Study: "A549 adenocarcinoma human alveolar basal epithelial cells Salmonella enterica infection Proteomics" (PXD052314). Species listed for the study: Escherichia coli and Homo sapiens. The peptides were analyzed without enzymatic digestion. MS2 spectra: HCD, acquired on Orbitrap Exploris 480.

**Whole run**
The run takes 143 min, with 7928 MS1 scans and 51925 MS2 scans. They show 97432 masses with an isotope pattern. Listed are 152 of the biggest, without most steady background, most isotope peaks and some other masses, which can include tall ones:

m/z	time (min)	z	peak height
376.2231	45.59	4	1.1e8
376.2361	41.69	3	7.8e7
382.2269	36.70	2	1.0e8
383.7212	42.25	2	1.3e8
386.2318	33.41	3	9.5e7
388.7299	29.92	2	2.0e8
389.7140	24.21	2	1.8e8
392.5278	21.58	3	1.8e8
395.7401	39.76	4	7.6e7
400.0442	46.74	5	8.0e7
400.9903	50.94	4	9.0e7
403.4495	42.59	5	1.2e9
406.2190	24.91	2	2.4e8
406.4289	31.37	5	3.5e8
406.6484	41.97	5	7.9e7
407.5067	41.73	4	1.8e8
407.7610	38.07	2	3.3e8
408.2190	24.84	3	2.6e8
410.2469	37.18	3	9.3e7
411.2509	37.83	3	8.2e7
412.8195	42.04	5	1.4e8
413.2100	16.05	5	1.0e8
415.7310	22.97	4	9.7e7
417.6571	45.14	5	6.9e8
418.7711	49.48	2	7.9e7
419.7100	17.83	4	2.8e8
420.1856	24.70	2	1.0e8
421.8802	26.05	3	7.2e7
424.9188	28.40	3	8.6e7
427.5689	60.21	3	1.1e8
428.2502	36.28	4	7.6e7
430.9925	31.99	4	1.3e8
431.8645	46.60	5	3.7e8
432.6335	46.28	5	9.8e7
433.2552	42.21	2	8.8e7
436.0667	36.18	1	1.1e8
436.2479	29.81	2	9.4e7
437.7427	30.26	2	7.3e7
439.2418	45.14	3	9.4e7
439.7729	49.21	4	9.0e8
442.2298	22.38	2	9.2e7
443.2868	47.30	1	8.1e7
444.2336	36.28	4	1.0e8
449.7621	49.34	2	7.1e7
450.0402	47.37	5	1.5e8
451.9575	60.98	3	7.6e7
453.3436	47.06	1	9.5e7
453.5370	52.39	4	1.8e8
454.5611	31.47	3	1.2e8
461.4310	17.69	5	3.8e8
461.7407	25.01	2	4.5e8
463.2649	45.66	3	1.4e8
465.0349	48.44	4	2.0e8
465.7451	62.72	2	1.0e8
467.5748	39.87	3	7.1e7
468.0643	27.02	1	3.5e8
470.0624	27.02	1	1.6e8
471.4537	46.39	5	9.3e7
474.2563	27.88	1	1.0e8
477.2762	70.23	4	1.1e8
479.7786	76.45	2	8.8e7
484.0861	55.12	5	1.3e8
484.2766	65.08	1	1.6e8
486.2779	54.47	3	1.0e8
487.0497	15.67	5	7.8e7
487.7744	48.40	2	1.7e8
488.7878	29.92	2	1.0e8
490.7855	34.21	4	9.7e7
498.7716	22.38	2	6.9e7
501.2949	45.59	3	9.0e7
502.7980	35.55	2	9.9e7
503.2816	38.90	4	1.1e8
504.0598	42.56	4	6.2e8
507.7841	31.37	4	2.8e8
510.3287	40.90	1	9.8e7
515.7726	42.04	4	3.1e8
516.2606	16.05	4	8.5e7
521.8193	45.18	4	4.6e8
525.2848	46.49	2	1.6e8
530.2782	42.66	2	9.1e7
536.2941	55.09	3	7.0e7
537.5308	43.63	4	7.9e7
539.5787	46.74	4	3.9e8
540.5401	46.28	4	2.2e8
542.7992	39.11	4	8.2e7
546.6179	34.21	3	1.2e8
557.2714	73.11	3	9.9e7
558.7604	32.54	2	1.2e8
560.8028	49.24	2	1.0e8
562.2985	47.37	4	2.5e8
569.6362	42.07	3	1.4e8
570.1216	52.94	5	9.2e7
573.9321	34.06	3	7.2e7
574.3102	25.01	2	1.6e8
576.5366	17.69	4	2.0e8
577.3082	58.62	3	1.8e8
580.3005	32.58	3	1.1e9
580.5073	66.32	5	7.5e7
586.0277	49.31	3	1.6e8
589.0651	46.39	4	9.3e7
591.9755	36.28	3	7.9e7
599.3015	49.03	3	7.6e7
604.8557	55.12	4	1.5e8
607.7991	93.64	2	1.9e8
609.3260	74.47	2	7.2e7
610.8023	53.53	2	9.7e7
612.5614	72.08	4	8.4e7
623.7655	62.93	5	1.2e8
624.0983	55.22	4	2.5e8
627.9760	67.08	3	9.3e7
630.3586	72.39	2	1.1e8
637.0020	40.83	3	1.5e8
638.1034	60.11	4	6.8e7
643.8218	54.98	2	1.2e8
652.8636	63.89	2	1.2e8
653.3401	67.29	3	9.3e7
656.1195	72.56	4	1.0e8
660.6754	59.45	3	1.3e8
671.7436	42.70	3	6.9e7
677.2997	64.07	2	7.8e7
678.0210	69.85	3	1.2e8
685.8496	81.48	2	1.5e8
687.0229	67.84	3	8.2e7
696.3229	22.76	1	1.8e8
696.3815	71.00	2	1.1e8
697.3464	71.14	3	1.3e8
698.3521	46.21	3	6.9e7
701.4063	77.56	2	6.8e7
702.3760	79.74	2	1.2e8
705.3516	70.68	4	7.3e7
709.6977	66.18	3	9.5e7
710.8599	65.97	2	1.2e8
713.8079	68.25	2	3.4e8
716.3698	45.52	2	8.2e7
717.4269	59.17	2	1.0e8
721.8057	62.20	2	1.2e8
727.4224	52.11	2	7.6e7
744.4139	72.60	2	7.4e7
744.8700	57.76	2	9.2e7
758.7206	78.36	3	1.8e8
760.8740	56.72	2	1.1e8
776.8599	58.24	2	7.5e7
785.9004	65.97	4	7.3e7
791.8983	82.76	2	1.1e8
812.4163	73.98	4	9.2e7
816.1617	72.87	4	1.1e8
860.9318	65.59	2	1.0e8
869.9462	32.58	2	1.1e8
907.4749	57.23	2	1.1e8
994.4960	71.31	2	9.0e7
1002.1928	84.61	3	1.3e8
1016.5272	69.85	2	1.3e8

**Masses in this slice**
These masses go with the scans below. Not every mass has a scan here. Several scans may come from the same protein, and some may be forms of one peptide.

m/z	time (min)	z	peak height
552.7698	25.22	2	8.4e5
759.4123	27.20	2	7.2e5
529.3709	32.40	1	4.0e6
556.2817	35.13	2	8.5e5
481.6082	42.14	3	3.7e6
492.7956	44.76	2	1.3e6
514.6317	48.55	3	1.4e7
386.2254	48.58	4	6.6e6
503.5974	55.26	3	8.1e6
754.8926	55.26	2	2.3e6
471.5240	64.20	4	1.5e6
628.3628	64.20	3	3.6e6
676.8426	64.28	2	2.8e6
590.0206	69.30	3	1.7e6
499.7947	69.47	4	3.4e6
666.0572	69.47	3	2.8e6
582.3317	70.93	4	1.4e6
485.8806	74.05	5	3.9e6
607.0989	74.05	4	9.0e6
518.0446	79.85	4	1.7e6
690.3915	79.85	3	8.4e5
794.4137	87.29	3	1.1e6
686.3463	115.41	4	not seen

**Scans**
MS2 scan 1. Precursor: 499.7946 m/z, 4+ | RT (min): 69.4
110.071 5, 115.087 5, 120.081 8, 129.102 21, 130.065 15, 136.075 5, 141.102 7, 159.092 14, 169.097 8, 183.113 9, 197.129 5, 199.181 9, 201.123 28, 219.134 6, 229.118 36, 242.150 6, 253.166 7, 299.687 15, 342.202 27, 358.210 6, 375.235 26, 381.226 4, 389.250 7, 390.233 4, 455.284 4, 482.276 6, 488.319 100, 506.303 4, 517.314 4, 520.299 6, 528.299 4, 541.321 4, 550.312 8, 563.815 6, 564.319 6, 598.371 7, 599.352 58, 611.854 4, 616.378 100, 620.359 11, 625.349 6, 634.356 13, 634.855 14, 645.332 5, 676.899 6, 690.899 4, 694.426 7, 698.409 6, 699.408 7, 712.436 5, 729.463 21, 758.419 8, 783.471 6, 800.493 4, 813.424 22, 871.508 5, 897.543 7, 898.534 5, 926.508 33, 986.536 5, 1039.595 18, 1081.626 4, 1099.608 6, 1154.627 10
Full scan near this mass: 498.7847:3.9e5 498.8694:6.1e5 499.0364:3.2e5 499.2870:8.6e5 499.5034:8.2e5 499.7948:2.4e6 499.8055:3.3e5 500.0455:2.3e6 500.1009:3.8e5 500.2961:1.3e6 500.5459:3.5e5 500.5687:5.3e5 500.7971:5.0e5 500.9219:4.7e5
Likeliest peptide: LDILKDKWSPALQIRTV
Match probability: 99%
Lower-ranked matches: none in contention
Interpreted peaks: 219.13 = y2 | 375.24 = y3 | 488.32 = y4 | 616.38 = y5 | 729.46 = y6 | 800.49 = y7 | 897.54 = y8 | 229.12 = b2 | 342.20 = b3 | 455.28 = b4 | 698.41 = b6 | 1099.61 = b9 | 550.31 = b9++ | 634.36 = b11++ | 690.90 = b12++ | 541.32 = b14+++ | 358.21 = y3-NH3 | 598.37 = y5-H2O | 599.35 = y5-NH3 | 299.69 = y5-H2O++ | 712.44 = y6-NH3 | 783.47 = y7-NH3 | 625.35 = b11-H2O++ | 201.12 = a2 | 141.10 = internal PA-CO | 169.10 = internal PA | 242.15 = internal LQ | 159.09 = immonium W | 634.86 = b11++ isotope

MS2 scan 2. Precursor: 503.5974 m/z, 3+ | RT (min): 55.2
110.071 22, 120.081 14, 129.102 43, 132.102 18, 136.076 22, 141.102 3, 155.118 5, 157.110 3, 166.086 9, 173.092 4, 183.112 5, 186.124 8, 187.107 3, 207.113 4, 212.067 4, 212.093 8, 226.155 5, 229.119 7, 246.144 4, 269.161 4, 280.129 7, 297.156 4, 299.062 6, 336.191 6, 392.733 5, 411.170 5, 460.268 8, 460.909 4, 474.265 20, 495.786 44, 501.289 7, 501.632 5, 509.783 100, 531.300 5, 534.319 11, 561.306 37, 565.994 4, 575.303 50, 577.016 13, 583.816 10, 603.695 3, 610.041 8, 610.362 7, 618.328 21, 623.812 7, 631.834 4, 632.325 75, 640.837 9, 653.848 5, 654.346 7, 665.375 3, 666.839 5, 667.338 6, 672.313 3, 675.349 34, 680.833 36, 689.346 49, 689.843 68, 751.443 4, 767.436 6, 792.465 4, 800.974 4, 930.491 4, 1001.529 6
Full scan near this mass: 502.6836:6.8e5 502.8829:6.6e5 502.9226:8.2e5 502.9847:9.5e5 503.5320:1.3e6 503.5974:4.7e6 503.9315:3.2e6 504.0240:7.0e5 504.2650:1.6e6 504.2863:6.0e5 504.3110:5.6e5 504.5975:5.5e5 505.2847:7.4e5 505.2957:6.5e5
Likeliest peptide: RAWTRLYAMNNI
Match probability: 99%
Lower-ranked matches: none in contention
Interpreted peaks: 132.10 = y1 | 246.14 = y2 | 336.19 = b5++ | 392.73 = b6++ | 474.27 = b7++ | 509.78 = b8++ | 575.30 = b9++ | 632.33 = b10++ | 689.35 = b11++ | 229.12 = y2-NH3 | 654.35 = b5-NH3 | 767.44 = b6-NH3 | 930.49 = b7-NH3 | 1001.53 = b8-NH3 | 623.81 = b10-NH3++ | 680.83 = b11-NH3++ | 136.08 = immonium Y | 689.84 = b11++ isotope

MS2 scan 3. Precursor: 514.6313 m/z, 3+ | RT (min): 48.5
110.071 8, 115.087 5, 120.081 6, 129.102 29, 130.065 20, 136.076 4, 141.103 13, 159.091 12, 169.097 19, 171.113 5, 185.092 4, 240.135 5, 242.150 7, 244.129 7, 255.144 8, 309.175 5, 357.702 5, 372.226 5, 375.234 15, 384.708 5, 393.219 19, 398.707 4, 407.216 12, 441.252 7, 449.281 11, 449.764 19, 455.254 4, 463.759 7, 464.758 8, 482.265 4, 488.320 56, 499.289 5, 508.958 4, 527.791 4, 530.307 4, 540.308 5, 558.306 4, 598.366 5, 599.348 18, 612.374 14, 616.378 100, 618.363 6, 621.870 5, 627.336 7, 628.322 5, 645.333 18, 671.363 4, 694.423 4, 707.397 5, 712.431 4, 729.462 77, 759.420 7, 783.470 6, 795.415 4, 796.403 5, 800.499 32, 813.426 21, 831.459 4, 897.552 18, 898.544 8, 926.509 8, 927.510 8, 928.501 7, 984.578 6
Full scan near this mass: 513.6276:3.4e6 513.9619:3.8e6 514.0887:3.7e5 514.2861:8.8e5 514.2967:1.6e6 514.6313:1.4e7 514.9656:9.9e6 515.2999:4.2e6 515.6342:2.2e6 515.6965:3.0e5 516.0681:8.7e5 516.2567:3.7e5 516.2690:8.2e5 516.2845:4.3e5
Against scan 1, the neutral mass is about 454.28 Da lighter. Shared peaks include scan 1's y3, y4, y5, y6, y7 and y8. Moved by the same mass, divided by the ion's charge: that scan's b6 to 244.13 (b2 here), b9 to 645.33 (b5 here), b11++ to 407.22 (b7++ here), b12++ to 463.76 (b8++ here).
Likeliest peptide: KDKWSPALQIRTV
Match probability: 99%
Lower-ranked matches: none in contention
Interpreted peaks: 375.23 = y3 | 488.32 = y4 | 616.38 = y5 | 729.46 = y6 | 800.50 = y7 | 897.55 = y8 | 449.28 = y8++ | 984.58 = y9 | 707.40 = y12++ | 244.13 = b2 | 372.23 = b3 | 558.31 = b4 | 645.33 = b5 | 813.43 = b7 | 407.22 = b7++ | 926.51 = b8 | 463.76 = b8++ | 527.79 = b9++ | 598.37 = y5-H2O | 599.35 = y5-NH3 | 712.43 = y6-NH3 | 783.47 = y7-NH3 | 795.42 = b7-H2O | 796.40 = b7-NH3 | 398.71 = b7-NH3++ | 508.96 = p-NH3+++ | 141.10 = internal PA-CO | 169.10 = internal PA | 185.09 = internal SP | 242.15 = internal LQ | 159.09 = immonium W
Probable second peptide in the scan: KEALGIPAAASFKHV [z=3] - 255.14 = y2 | 499.29 = b5 | 530.31 = y4 | 612.37 = b6 | 759.42 = y7 | 927.51 = y9

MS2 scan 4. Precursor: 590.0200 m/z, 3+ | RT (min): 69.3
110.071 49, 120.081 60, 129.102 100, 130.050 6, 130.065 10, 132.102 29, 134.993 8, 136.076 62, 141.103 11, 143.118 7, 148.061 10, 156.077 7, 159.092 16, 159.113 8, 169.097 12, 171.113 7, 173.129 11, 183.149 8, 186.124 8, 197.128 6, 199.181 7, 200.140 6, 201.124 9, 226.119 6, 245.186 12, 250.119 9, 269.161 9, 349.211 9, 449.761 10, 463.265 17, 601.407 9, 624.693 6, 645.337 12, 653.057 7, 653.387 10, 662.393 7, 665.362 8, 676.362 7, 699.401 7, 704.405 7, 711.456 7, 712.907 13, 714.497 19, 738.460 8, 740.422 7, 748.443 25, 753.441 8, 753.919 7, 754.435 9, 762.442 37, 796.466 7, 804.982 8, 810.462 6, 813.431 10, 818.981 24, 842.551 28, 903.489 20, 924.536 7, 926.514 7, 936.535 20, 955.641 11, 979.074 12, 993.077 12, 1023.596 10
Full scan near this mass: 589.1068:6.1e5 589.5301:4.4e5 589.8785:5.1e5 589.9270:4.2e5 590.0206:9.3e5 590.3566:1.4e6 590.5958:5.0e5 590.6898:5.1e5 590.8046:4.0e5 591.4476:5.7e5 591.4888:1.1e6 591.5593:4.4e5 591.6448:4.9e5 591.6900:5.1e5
Compared with scan 3, the neutral mass is about 226.17 Da heavier. Recurring here: scan 3's b5, b7 and b8. Shifted by that mass: scan 3's y3 to 601.41 (y5 here), y4 to 714.50 (y6 here), y5 to 842.55 (y7 here), y6 to 955.64 (y8 here).
Likeliest peptide: KDKWSPALQIRTVLL
Match probability: 99%
Lower-ranked matches: none in contention
Interpreted peaks: 132.10 = y1 | 245.19 = y2 | 601.41 = y5 | 714.50 = y6 | 842.55 = y7 | 955.64 = y8 | 645.34 = b5 | 813.43 = b7 | 926.51 = b8 | 662.39 = b11++ | 712.91 = b12++ | 762.44 = b13++ | 818.98 = b14++ | 226.12 = b2-H2O | 653.39 = b11-H2O++ | 704.41 = b12-NH3++ | 753.44 = b13-H2O++ | 753.92 = b13-NH3++ | 810.46 = b14-NH3++ | 159.09 = immonium W

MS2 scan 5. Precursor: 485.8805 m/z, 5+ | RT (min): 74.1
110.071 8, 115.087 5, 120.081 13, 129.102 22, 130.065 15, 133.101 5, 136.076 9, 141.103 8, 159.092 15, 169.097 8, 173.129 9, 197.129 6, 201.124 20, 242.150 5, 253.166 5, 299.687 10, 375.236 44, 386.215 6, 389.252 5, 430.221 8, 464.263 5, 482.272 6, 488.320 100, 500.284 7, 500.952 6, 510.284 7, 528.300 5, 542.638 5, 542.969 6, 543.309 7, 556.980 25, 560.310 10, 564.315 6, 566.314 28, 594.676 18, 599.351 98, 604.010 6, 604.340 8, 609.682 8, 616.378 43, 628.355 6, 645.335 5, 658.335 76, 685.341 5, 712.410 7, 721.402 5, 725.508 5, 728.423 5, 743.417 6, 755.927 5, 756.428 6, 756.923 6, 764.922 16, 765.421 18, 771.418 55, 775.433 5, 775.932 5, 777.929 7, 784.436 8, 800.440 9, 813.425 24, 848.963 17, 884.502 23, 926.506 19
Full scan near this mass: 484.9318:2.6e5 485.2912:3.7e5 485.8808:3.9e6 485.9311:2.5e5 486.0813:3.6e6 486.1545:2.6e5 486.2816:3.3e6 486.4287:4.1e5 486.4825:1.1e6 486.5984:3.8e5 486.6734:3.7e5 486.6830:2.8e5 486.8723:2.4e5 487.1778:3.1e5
Relative to scan 1, this peptide measures about 429.22 Da heavier. Shared peaks include that scan's y3, y4 and y5. Shifted by that mass, divided by the ion's charge: scan 1's b2 to 658.34 (b6 here), b3 to 771.42 (b7 here), b4 to 884.50 (b8 here), b9++ to 764.92 (b13++ here), b11++ to 848.96 (b15++ here).
Likeliest peptide: GRICLDILKDKWSPALQIRTV
Match probability: 99%
Lower-ranked matches: none in contention
Interpreted peaks: 375.24 = y3 | 488.32 = y4 | 616.38 = y5 | 430.22 = b4 | 543.31 = b5 | 658.34 = b6 | 771.42 = b7 | 386.22 = b7++ | 884.50 = b8 | 564.32 = b10++ | 628.36 = b11++ | 721.40 = b12++ | 764.92 = b13++ | 510.28 = b13+++ | 542.64 = b14+++ | 848.96 = b15++ | 566.31 = b15+++ | 604.01 = b16+++ | 201.12 = y2-H2O | 599.35 = y5-NH3 | 299.69 = y5-H2O++ | 712.41 = b12-H2O++ | 482.27 = p-H2O^5 | 141.10 = internal PA-CO | 169.10 = internal PA | 242.15 = internal LQ | 159.09 = immonium W | 542.97 = b14+++ isotope | 604.34 = b16+++ isotope | 765.42 = b13++ isotope

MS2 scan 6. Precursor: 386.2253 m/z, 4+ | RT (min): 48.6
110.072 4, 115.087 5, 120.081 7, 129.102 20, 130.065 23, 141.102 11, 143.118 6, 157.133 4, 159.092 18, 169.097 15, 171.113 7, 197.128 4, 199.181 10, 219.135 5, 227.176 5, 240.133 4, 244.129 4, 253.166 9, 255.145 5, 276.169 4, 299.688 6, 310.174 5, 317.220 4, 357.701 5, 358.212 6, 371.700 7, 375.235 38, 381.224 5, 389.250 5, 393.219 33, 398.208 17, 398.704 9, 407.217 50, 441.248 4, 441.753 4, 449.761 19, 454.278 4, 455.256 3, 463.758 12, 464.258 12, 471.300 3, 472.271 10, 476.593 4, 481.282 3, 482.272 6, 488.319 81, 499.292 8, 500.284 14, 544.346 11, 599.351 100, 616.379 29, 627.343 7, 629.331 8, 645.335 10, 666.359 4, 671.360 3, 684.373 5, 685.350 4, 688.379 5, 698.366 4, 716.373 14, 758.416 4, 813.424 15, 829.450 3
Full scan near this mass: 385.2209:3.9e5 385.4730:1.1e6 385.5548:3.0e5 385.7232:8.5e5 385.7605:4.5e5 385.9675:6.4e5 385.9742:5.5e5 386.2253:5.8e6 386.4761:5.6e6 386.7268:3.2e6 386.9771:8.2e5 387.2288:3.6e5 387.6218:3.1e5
Same neutral mass as scan 3, at another charge and at about the same time. The peaks in common include that scan's b2, b5, b7, b7++, b8++, y3, y4 and y5.
Likeliest peptide: KDKWSPALQIRTV
Match probability: 99%
Lower-ranked matches: none in contention
Interpreted peaks: 219.14 = y2 | 375.24 = y3 | 488.32 = y4 | 616.38 = y5 | 244.13 = b2 | 645.34 = b5 | 371.70 = b6++ | 813.42 = b7 | 407.22 = b7++ | 463.76 = b8++ | 358.21 = y3-NH3 | 599.35 = y5-NH3 | 299.69 = y5-H2O++ | 398.21 = b7-H2O++ | 398.70 = b7-NH3++ | 141.10 = internal PA-CO | 169.10 = internal PA | 159.09 = immonium W | 464.26 = b8++ isotope

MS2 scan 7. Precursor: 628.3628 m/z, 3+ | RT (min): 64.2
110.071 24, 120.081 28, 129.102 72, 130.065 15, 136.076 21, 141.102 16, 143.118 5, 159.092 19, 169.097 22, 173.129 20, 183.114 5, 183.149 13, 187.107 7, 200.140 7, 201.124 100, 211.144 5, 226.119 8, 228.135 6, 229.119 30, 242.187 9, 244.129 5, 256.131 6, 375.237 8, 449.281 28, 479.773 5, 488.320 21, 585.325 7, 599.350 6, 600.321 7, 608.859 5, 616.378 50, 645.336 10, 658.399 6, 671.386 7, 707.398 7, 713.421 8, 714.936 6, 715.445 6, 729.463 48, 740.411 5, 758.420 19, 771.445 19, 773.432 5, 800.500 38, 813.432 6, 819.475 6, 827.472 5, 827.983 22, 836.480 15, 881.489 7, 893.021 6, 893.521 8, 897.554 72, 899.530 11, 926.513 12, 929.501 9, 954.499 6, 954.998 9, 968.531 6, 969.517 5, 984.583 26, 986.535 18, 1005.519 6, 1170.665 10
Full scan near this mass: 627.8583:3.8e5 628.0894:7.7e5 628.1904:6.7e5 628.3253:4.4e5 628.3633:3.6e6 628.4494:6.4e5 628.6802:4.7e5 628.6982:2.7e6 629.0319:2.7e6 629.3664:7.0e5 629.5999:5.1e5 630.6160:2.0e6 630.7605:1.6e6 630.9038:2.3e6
Relative to scan 1, this peptide measures about 113.08 Da lighter. Recurring here: that scan's y3, y4, y5, y6, y7 and y8. Shifted by that mass: scan 1's b3 to 229.12 (b2 here), b6 to 585.33 (b5 here), b9 to 986.54 (b8 here).
Likeliest peptide: DILKDKWSPALQIRTV
Match probability: 99%
Lower-ranked matches: none in contention
Interpreted peaks: 375.24 = y3 | 488.32 = y4 | 616.38 = y5 | 729.46 = y6 | 800.50 = y7 | 897.55 = y8 | 449.28 = y8++ | 984.58 = y9 | 1170.67 = y10 | 707.40 = y12++ | 771.45 = y13++ | 827.98 = y14++ | 229.12 = b2 | 585.33 = b5 | 713.42 = b6 | 986.54 = b8 | 599.35 = y5-NH3 | 819.48 = y14-NH3++ | 881.49 = b7-H2O | 201.12 = a2 | 141.10 = internal PA-CO | 169.10 = internal PA | 242.19 = internal LK | 244.13 = internal KD | 256.13 = internal SPA | 159.09 = immonium W

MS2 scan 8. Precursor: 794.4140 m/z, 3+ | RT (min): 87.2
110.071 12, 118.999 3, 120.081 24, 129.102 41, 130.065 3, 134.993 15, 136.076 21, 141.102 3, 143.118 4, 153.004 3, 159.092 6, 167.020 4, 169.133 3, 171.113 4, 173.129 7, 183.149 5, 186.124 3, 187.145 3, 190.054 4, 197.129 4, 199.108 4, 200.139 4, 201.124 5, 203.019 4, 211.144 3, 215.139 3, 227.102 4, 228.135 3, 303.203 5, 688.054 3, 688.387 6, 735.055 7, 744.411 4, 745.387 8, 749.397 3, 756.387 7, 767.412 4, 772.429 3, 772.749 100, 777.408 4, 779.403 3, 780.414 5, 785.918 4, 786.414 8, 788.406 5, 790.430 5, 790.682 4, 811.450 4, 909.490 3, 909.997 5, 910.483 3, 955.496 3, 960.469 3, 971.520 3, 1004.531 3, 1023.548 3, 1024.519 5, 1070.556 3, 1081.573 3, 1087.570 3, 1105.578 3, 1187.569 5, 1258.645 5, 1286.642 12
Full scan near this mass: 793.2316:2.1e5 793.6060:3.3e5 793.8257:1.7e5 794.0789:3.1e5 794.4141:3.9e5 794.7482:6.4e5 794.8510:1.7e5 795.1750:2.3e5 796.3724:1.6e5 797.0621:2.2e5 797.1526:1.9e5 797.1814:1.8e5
Likeliest peptide: unknown

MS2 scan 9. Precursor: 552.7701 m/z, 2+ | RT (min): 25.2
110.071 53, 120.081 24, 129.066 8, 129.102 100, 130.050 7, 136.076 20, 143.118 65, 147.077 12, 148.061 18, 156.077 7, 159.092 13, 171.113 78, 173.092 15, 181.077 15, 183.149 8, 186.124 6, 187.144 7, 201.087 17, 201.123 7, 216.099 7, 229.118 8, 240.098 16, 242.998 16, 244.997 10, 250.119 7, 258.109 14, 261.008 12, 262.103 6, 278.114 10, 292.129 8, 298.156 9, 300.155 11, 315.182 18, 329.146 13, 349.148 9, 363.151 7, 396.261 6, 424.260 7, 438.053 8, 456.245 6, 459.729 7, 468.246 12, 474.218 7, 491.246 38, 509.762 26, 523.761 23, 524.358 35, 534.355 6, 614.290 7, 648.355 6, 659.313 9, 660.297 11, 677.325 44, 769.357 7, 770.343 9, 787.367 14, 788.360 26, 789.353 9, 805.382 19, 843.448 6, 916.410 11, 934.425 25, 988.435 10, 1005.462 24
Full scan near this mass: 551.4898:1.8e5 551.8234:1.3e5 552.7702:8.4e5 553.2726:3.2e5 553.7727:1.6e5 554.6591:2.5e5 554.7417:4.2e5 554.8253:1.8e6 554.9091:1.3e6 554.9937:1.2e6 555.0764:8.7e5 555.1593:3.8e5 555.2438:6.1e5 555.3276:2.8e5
Likeliest peptide: VAEQWKTNE
Match probability: 99%
Lower-ranked matches: none in contention
Interpreted peaks: 148.06 = y1 | 262.10 = y2 | 363.15 = y3 | 491.25 = y4 | 677.33 = y5 | 805.38 = y6 | 934.43 = y7 | 1005.46 = y8 | 171.11 = b2 | 300.16 = b3 | 614.29 = b5 | 130.05 = y1-H2O | 474.22 = y4-NH3 | 659.31 = y5-H2O | 660.30 = y5-NH3 | 787.37 = y6-H2O | 788.36 = y6-NH3 | 916.41 = y7-H2O | 988.44 = y8-NH3 | 143.12 = a2 | 173.09 = internal AE-CO | 201.09 = internal AE | 216.10 = internal TN | 240.10 = internal EQ-H2O | 258.11 = internal EQ | 315.18 = internal WK | 329.15 = internal AEQ | 159.09 = immonium W

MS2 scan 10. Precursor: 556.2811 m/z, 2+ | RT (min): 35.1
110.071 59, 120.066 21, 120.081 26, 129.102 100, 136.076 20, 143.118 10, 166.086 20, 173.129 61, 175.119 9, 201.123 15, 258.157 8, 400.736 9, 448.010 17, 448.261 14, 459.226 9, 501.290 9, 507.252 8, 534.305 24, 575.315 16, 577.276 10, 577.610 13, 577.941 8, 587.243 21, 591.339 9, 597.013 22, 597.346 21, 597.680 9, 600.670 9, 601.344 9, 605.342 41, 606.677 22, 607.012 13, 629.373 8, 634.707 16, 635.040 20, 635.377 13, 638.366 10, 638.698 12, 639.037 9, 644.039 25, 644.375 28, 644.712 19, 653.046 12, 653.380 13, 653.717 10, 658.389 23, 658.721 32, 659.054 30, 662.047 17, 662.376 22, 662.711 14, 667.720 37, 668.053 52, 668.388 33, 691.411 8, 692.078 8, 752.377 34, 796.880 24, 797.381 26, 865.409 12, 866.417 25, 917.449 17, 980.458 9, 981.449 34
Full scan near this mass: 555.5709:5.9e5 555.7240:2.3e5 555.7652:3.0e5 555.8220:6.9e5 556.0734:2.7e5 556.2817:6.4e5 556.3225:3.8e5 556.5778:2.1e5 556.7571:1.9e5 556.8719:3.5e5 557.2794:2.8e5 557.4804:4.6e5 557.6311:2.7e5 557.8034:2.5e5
Likeliest peptide: TRLYAM[Oxidation]NNI
Match probability: 90%
Lower-ranked matches: none in contention
Interpreted peaks: 258.16 = b2 | 534.31 = b4 | 605.34 = b5 | 752.38 = b6 | 866.42 = b7 | 980.46 = b8 | 136.08 = immonium Y

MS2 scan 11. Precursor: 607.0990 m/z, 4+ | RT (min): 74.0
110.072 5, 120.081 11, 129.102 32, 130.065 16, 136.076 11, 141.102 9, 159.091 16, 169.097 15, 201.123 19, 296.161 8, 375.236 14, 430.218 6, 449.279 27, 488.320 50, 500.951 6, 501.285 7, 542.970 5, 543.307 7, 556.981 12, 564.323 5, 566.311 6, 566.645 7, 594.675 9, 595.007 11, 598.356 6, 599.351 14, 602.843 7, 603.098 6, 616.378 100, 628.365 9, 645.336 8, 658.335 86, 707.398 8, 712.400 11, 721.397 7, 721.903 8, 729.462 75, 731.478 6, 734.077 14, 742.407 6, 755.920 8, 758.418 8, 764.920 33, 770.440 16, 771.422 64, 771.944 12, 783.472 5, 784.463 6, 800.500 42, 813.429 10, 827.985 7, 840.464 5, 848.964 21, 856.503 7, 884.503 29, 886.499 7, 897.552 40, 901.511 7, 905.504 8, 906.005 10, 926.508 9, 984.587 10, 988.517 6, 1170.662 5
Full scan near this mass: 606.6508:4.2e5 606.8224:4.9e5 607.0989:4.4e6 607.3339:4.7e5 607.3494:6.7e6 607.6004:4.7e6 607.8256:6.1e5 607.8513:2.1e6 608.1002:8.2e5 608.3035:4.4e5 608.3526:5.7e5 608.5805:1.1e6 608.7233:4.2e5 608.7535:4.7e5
Same neutral mass as scan 5, at another charge and at about the same time. Shared peaks include that scan's b11++, b12++, b13++, b15++, b15+++, y3, y4 and y5.
Likeliest peptide: GRICLDILKDKWSPALQIRTV
Match probability: 99%
Lower-ranked matches: none in contention
Interpreted peaks: 375.24 = y3 | 488.32 = y4 | 616.38 = y5 | 729.46 = y6 | 800.50 = y7 | 897.55 = y8 | 449.28 = y8++ | 984.59 = y9 | 1170.66 = y10 | 707.40 = y12++ | 827.99 = y14++ | 543.31 = b5 | 658.34 = b6 | 771.42 = b7 | 884.50 = b8 | 628.37 = b11++ | 721.40 = b12++ | 764.92 = b13++ | 848.96 = b15++ | 566.31 = b15+++ | 905.50 = b16++ | 201.12 = y2-H2O | 599.35 = y5-NH3 | 783.47 = y7-NH3 | 712.40 = b12-H2O++ | 755.92 = b13-H2O++ | 856.50 = a8 | 602.84 = p-NH3++++ | 141.10 = internal PA-CO | 169.10 = internal PA | 159.09 = immonium W | 566.65 = b15+++ isotope | 603.10 = p-NH3++++ isotope | 721.90 = b12++ isotope | 906.01 = b16++ isotope

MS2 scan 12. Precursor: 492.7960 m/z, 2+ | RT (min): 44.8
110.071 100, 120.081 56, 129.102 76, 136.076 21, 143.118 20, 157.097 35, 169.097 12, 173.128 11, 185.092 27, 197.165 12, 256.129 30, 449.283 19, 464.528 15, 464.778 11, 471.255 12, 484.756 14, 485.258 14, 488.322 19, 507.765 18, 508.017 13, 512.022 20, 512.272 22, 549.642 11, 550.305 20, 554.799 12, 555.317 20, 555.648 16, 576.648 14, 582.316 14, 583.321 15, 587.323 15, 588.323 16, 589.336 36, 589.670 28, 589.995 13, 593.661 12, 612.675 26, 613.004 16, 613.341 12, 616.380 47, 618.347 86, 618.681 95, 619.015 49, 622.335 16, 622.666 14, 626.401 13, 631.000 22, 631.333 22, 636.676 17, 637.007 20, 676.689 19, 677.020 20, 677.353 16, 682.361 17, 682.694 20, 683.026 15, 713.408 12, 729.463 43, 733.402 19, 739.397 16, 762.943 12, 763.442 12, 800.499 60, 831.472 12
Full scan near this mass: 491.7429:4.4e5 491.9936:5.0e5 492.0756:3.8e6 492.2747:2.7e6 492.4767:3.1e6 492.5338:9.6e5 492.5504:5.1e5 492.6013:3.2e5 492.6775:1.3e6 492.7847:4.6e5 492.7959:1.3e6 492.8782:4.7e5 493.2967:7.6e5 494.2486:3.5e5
Compared with scan 3, the neutral mass is about 557.29 Da lighter. Shared peaks include that scan's y4, y5, y6, y7 and y8++. Shifted by that mass: that scan's b7 to 256.13 (b3 here).
Likeliest peptide: SPALQIRTV
Match probability: 99%
Lower-ranked matches: none in contention
Interpreted peaks: 488.32 = y4 | 616.38 = y5 | 729.46 = y6 | 800.50 = y7 | 449.28 = y8++ | 185.09 = b2 | 256.13 = b3 | 157.10 = a2

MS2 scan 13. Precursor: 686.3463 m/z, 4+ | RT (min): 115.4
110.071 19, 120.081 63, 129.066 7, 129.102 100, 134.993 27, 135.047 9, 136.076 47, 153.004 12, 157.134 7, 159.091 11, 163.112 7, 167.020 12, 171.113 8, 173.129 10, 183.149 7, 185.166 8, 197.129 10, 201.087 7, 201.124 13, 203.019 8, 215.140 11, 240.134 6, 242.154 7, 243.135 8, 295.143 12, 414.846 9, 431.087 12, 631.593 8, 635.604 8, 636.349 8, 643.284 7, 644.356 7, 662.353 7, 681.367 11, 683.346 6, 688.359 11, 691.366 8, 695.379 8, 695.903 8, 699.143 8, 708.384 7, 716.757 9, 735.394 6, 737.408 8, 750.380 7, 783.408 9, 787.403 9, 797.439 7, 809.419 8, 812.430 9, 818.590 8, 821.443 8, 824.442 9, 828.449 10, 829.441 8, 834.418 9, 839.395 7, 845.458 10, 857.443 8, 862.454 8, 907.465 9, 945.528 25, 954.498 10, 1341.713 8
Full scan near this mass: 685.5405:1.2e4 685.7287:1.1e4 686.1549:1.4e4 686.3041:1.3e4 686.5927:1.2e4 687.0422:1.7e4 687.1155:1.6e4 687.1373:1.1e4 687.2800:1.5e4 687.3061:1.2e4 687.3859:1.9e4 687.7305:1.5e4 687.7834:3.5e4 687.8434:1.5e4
Likeliest peptide: none found

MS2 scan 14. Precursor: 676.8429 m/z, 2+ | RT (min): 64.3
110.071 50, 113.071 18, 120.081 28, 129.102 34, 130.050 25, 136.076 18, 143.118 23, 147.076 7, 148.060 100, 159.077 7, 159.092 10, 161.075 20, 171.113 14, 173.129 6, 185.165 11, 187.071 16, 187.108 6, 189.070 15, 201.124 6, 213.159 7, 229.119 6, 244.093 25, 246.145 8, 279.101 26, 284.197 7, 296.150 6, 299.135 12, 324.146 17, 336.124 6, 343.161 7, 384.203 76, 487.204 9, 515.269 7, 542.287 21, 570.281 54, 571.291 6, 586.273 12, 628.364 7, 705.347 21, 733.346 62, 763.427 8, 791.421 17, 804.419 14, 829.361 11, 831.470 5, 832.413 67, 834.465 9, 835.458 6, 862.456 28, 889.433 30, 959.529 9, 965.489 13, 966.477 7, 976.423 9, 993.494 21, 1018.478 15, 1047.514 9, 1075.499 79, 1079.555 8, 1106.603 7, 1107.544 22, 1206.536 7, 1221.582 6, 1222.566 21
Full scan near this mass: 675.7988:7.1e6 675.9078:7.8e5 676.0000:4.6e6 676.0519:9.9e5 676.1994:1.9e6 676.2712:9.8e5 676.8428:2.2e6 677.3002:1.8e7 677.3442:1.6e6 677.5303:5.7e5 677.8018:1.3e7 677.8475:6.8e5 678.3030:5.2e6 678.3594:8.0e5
Compared with scan 10, the neutral mass is about 241.12 Da heavier. Moved by the same mass: scan 10's b6 to 993.49 (b8 here), b7 to 1107.54 (b9 here), b8 to 1221.58 (b10 here).
Likeliest peptide: AWTRLYAMNNI
Match probability: 90%
Lower-ranked matches: none in contention
Interpreted peaks: 246.15 = y2 | 515.27 = b4 | 628.36 = b5 | 791.42 = b6 | 862.46 = b7 | 993.49 = b8 | 1107.54 = b9 | 1221.58 = b10 | 229.12 = y2-NH3 | 343.16 = y3-NH3 | 763.43 = a6 | 834.47 = a7 | 136.08 = immonium Y | 159.09 = immonium W
Probable second peptide in the scan: FVHWYVGEGME [z=2] - 148.06 = y1 | 279.10 = y2 | 336.12 = y3 | 384.20 = b3 | 570.28 = b4 | 733.35 = b5 | 832.41 = b6 | 889.43 = b7 | 1018.48 = b8 | 1075.50 = b9 | 1206.54 = b10

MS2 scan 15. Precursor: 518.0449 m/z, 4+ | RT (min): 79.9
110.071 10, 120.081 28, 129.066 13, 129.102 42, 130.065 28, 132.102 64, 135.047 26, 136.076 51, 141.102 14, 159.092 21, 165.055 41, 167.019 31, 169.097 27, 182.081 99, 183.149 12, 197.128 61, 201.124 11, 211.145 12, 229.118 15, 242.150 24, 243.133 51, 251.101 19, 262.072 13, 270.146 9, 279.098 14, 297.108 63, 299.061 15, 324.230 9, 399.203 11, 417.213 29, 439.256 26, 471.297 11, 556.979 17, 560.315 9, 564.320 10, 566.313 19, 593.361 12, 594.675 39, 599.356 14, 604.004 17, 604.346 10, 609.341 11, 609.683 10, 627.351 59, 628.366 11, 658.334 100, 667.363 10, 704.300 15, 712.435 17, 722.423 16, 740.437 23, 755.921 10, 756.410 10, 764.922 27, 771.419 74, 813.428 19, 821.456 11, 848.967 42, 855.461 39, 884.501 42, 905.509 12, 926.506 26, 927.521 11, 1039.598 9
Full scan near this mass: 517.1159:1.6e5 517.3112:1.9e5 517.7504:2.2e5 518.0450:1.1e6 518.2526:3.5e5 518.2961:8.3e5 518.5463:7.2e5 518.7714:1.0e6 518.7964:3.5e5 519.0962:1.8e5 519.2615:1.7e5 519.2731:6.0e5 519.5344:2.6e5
Against scan 5, the neutral mass is about 356.22 Da lighter. Recurring here: that scan's b6, b7, b8, b10++, b13++, b15++, b15+++ and b16+++. Shifted by that mass: that scan's y4 to 132.10 (y1 here).
Likeliest peptide: GRICLDILKDKWSPALQI
Match probability: 99%
Lower-ranked matches: none in contention
Interpreted peaks: 132.10 = y1 | 628.37 = y6 | 658.33 = b6 | 771.42 = b7 | 884.50 = b8 | 564.32 = b10++ | 764.92 = b13++ | 848.97 = b15++ | 566.31 = b15+++ | 905.51 = b16++ | 604.00 = b16+++ | 242.15 = y2-H2O | 243.13 = y2-NH3 | 755.92 = b13-H2O++ | 756.41 = b13-NH3++ | 159.09 = immonium W

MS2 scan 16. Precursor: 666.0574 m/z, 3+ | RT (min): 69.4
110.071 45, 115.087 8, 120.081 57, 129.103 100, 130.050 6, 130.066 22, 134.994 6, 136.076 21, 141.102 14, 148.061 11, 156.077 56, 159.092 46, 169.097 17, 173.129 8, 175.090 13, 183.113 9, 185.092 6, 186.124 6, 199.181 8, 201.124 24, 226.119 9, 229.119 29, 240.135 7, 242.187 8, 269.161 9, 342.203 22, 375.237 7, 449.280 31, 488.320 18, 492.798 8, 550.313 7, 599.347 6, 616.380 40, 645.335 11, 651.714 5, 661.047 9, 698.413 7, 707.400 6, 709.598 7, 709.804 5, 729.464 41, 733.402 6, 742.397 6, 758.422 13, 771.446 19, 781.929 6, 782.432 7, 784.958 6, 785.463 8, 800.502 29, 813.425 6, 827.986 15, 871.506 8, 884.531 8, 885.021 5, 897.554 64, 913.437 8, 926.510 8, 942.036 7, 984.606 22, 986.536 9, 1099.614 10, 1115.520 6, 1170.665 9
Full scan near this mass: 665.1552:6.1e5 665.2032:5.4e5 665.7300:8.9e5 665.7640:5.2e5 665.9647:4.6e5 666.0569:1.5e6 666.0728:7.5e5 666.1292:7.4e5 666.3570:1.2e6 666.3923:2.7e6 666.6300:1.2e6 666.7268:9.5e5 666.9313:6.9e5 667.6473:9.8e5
The same neutral mass as scan 1, in a different charge state and at about the same time. Recurring here: scan 1's b9, b9++, y3, y4, y5, y6, y7 and y8.
Likeliest peptide: LDILKDKWSPALQIRTV
Match probability: 99%
Lower-ranked matches: none in contention
Interpreted peaks: 375.24 = y3 | 488.32 = y4 | 616.38 = y5 | 729.46 = y6 | 800.50 = y7 | 897.55 = y8 | 449.28 = y8++ | 492.80 = y9++ | 1170.67 = y10 | 707.40 = y12++ | 771.45 = y13++ | 827.99 = y14++ | 884.53 = y15++ | 942.04 = y16++ | 229.12 = b2 | 342.20 = b3 | 698.41 = b6 | 1099.61 = b9 | 550.31 = b9++ | 599.35 = y5-NH3 | 201.12 = a2 | 141.10 = internal PA-CO | 169.10 = internal PA | 185.09 = internal SP | 242.19 = internal LK | 159.09 = immonium W

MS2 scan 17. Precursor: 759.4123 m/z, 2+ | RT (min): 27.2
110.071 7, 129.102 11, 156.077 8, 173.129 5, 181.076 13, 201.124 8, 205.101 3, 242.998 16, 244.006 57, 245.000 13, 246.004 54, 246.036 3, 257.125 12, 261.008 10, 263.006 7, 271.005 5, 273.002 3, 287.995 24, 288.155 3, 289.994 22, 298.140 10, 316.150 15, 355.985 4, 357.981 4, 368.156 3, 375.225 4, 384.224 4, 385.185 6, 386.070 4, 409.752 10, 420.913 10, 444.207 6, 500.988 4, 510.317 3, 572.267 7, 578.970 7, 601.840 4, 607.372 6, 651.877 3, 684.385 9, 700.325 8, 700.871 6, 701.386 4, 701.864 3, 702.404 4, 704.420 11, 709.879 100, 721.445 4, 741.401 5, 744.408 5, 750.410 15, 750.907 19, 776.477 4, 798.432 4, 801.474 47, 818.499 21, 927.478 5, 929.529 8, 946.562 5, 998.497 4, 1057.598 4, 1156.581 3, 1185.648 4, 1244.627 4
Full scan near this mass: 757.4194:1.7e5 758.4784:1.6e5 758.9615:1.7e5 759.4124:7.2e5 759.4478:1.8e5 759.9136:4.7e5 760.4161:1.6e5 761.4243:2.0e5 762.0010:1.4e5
Likeliest peptide: [Acetyl]-SSVQQQPPPPRRV
Match probability: 99%
Lower-ranked matches: none in contention
Interpreted peaks: 721.45 = y6 | 818.50 = y7 | 409.75 = y7++ | 946.56 = y8 | 601.84 = y10++ | 316.15 = b3 | 444.21 = b4 | 572.27 = b5 | 700.33 = b6 | 1244.63 = b11 | 700.87 = b12++ | 510.32 = y4-NH3 | 607.37 = y5-NH3 | 704.42 = y6-NH3 | 801.47 = y7-NH3 | 929.53 = y8-NH3 | 1057.60 = y9-NH3 | 1185.65 = y10-NH3 | 298.14 = b3-H2O | 288.16 = a3 | 750.41 = p-H2O++ | 385.19 = internal QQQ | 750.91 = p-H2O++ isotope

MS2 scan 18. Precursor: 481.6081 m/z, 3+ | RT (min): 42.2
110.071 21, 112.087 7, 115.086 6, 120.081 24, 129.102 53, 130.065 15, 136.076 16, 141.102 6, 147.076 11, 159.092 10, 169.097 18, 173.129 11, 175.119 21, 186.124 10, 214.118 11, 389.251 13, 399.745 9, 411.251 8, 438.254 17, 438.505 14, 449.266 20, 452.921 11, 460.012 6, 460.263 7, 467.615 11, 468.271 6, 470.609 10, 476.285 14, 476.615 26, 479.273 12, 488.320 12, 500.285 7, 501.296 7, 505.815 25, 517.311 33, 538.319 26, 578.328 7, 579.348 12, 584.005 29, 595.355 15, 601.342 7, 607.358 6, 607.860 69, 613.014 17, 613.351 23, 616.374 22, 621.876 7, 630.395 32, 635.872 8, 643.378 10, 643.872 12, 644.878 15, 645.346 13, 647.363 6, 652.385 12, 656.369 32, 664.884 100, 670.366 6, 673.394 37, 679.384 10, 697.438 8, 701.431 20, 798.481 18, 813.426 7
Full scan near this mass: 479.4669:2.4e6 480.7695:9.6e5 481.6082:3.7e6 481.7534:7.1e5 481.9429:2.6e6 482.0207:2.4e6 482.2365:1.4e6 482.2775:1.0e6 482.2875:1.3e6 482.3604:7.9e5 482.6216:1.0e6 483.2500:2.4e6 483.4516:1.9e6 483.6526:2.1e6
Compared with scan 3, this peptide measures about 99.07 Da lighter. Shared peaks include scan 3's b7. Moved by the same mass: scan 3's y4 to 389.25 (y3 here), y5 to 517.31 (y4 here), y6 to 630.40 (y5 here), y7 to 701.43 (y6 here), y8 to 798.48 (y7 here).
Likeliest peptide: KDKWSPALQIRT
Match probability: 90%
Lower-ranked matches: none in contention
Interpreted peaks: 389.25 = y3 | 517.31 = y4 | 630.40 = y5 | 701.43 = y6 | 798.48 = y7 | 399.75 = y7++ | 813.43 = b7 | 186.12 = y3-H2O++ | 500.29 = y4-NH3 | 112.09 = immonium R-NH3 | 159.09 = immonium W

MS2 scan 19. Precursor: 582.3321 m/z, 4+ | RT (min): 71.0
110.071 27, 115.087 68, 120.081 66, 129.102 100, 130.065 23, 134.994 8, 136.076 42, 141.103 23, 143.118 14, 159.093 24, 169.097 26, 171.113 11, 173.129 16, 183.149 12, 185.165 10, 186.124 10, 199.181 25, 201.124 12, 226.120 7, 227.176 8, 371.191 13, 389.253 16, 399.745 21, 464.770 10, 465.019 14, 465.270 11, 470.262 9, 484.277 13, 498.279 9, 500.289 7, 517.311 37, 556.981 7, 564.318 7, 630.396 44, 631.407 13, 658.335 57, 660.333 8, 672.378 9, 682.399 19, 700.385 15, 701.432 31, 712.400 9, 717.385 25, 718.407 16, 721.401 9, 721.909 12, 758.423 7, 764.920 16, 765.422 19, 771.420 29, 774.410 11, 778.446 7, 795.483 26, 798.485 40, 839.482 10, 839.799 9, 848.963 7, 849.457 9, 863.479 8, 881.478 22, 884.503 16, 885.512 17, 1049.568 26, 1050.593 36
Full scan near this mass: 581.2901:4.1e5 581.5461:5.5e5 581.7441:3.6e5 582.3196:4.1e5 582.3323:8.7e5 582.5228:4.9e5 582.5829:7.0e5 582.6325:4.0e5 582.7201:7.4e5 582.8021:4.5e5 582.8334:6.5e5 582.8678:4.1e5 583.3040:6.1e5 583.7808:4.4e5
Against scan 5, the neutral mass is about 99.07 Da lighter. Shared peaks include that scan's b6, b7, b8, b10++, b12++, b13++ and b15++. Shifted by that mass: that scan's y4 to 389.25 (y3 here), y5 to 517.31 (y4 here).
Likeliest peptide: GRICLDILKDKWSPALQIRT
Match probability: 99%
Lower-ranked matches: none in contention
Interpreted peaks: 389.25 = y3 | 517.31 = y4 | 630.40 = y5 | 701.43 = y6 | 798.49 = y7 | 399.75 = y7++ | 885.51 = y8 | 721.91 = y12++ | 778.45 = y13++ | 658.34 = b6 | 771.42 = b7 | 884.50 = b8 | 564.32 = b10++ | 721.40 = b12++ | 764.92 = b13++ | 848.96 = b15++ | 186.12 = y3-H2O++ | 500.29 = y4-NH3 | 712.40 = b12-H2O++ | 159.09 = immonium W | 765.42 = b13++ isotope

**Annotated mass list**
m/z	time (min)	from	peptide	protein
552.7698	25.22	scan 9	VAEQWKTNE	UBE2N
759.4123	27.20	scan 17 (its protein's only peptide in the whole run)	[Acetyl]-SSVQQQPPPPRRV	WASL (rests on one peptide)
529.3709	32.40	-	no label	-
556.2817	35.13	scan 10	TRLYAM[Oxidation]NNI	UBE2N
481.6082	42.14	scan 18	KDKWSPALQIRT	UBE2N (or a close relative)
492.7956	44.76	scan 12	SPALQIRTV	UBE2N (or a close relative)
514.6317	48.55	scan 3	KDKWSPALQIRTV	UBE2N (or a close relative)
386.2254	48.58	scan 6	KDKWSPALQIRTV	UBE2N (or a close relative)
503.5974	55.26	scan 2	RAWTRLYAMNNI	UBE2N
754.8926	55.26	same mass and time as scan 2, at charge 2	RAWTRLYAMNNI	UBE2N
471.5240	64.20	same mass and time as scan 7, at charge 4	DILKDKWSPALQIRTV	UBE2N (or a close relative)
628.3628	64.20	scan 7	DILKDKWSPALQIRTV	UBE2N (or a close relative)
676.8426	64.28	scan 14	AWTRLYAMNNI	UBE2N
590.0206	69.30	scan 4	KDKWSPALQIRTVLL	UBE2N (or a close relative)
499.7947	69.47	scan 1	LDILKDKWSPALQIRTV	UBE2N (or a close relative)
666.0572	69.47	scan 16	LDILKDKWSPALQIRTV	UBE2N (or a close relative)
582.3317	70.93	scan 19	GRICLDILKDKWSPALQIRT	UBE2N
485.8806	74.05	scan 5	GRICLDILKDKWSPALQIRTV	UBE2N
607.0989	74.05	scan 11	GRICLDILKDKWSPALQIRTV	UBE2N
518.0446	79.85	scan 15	GRICLDILKDKWSPALQI	UBE2N
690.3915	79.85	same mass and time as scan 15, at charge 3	GRICLDILKDKWSPALQI	UBE2N
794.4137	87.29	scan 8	no label	-
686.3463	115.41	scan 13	no label	-

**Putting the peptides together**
- Scans 1, 2, 3, 4, 5, 6, 7, 9, 10, 11, 12, 14, 15, 16, 18 and 19: 13 peptides of Ubiquitin-conjugating enzyme E2 N (UBE2N, P61088). These scans cover residues 84-106, 125-133 and 141-152 of its 152 residues. 6 of the peptides could also come from a close relative.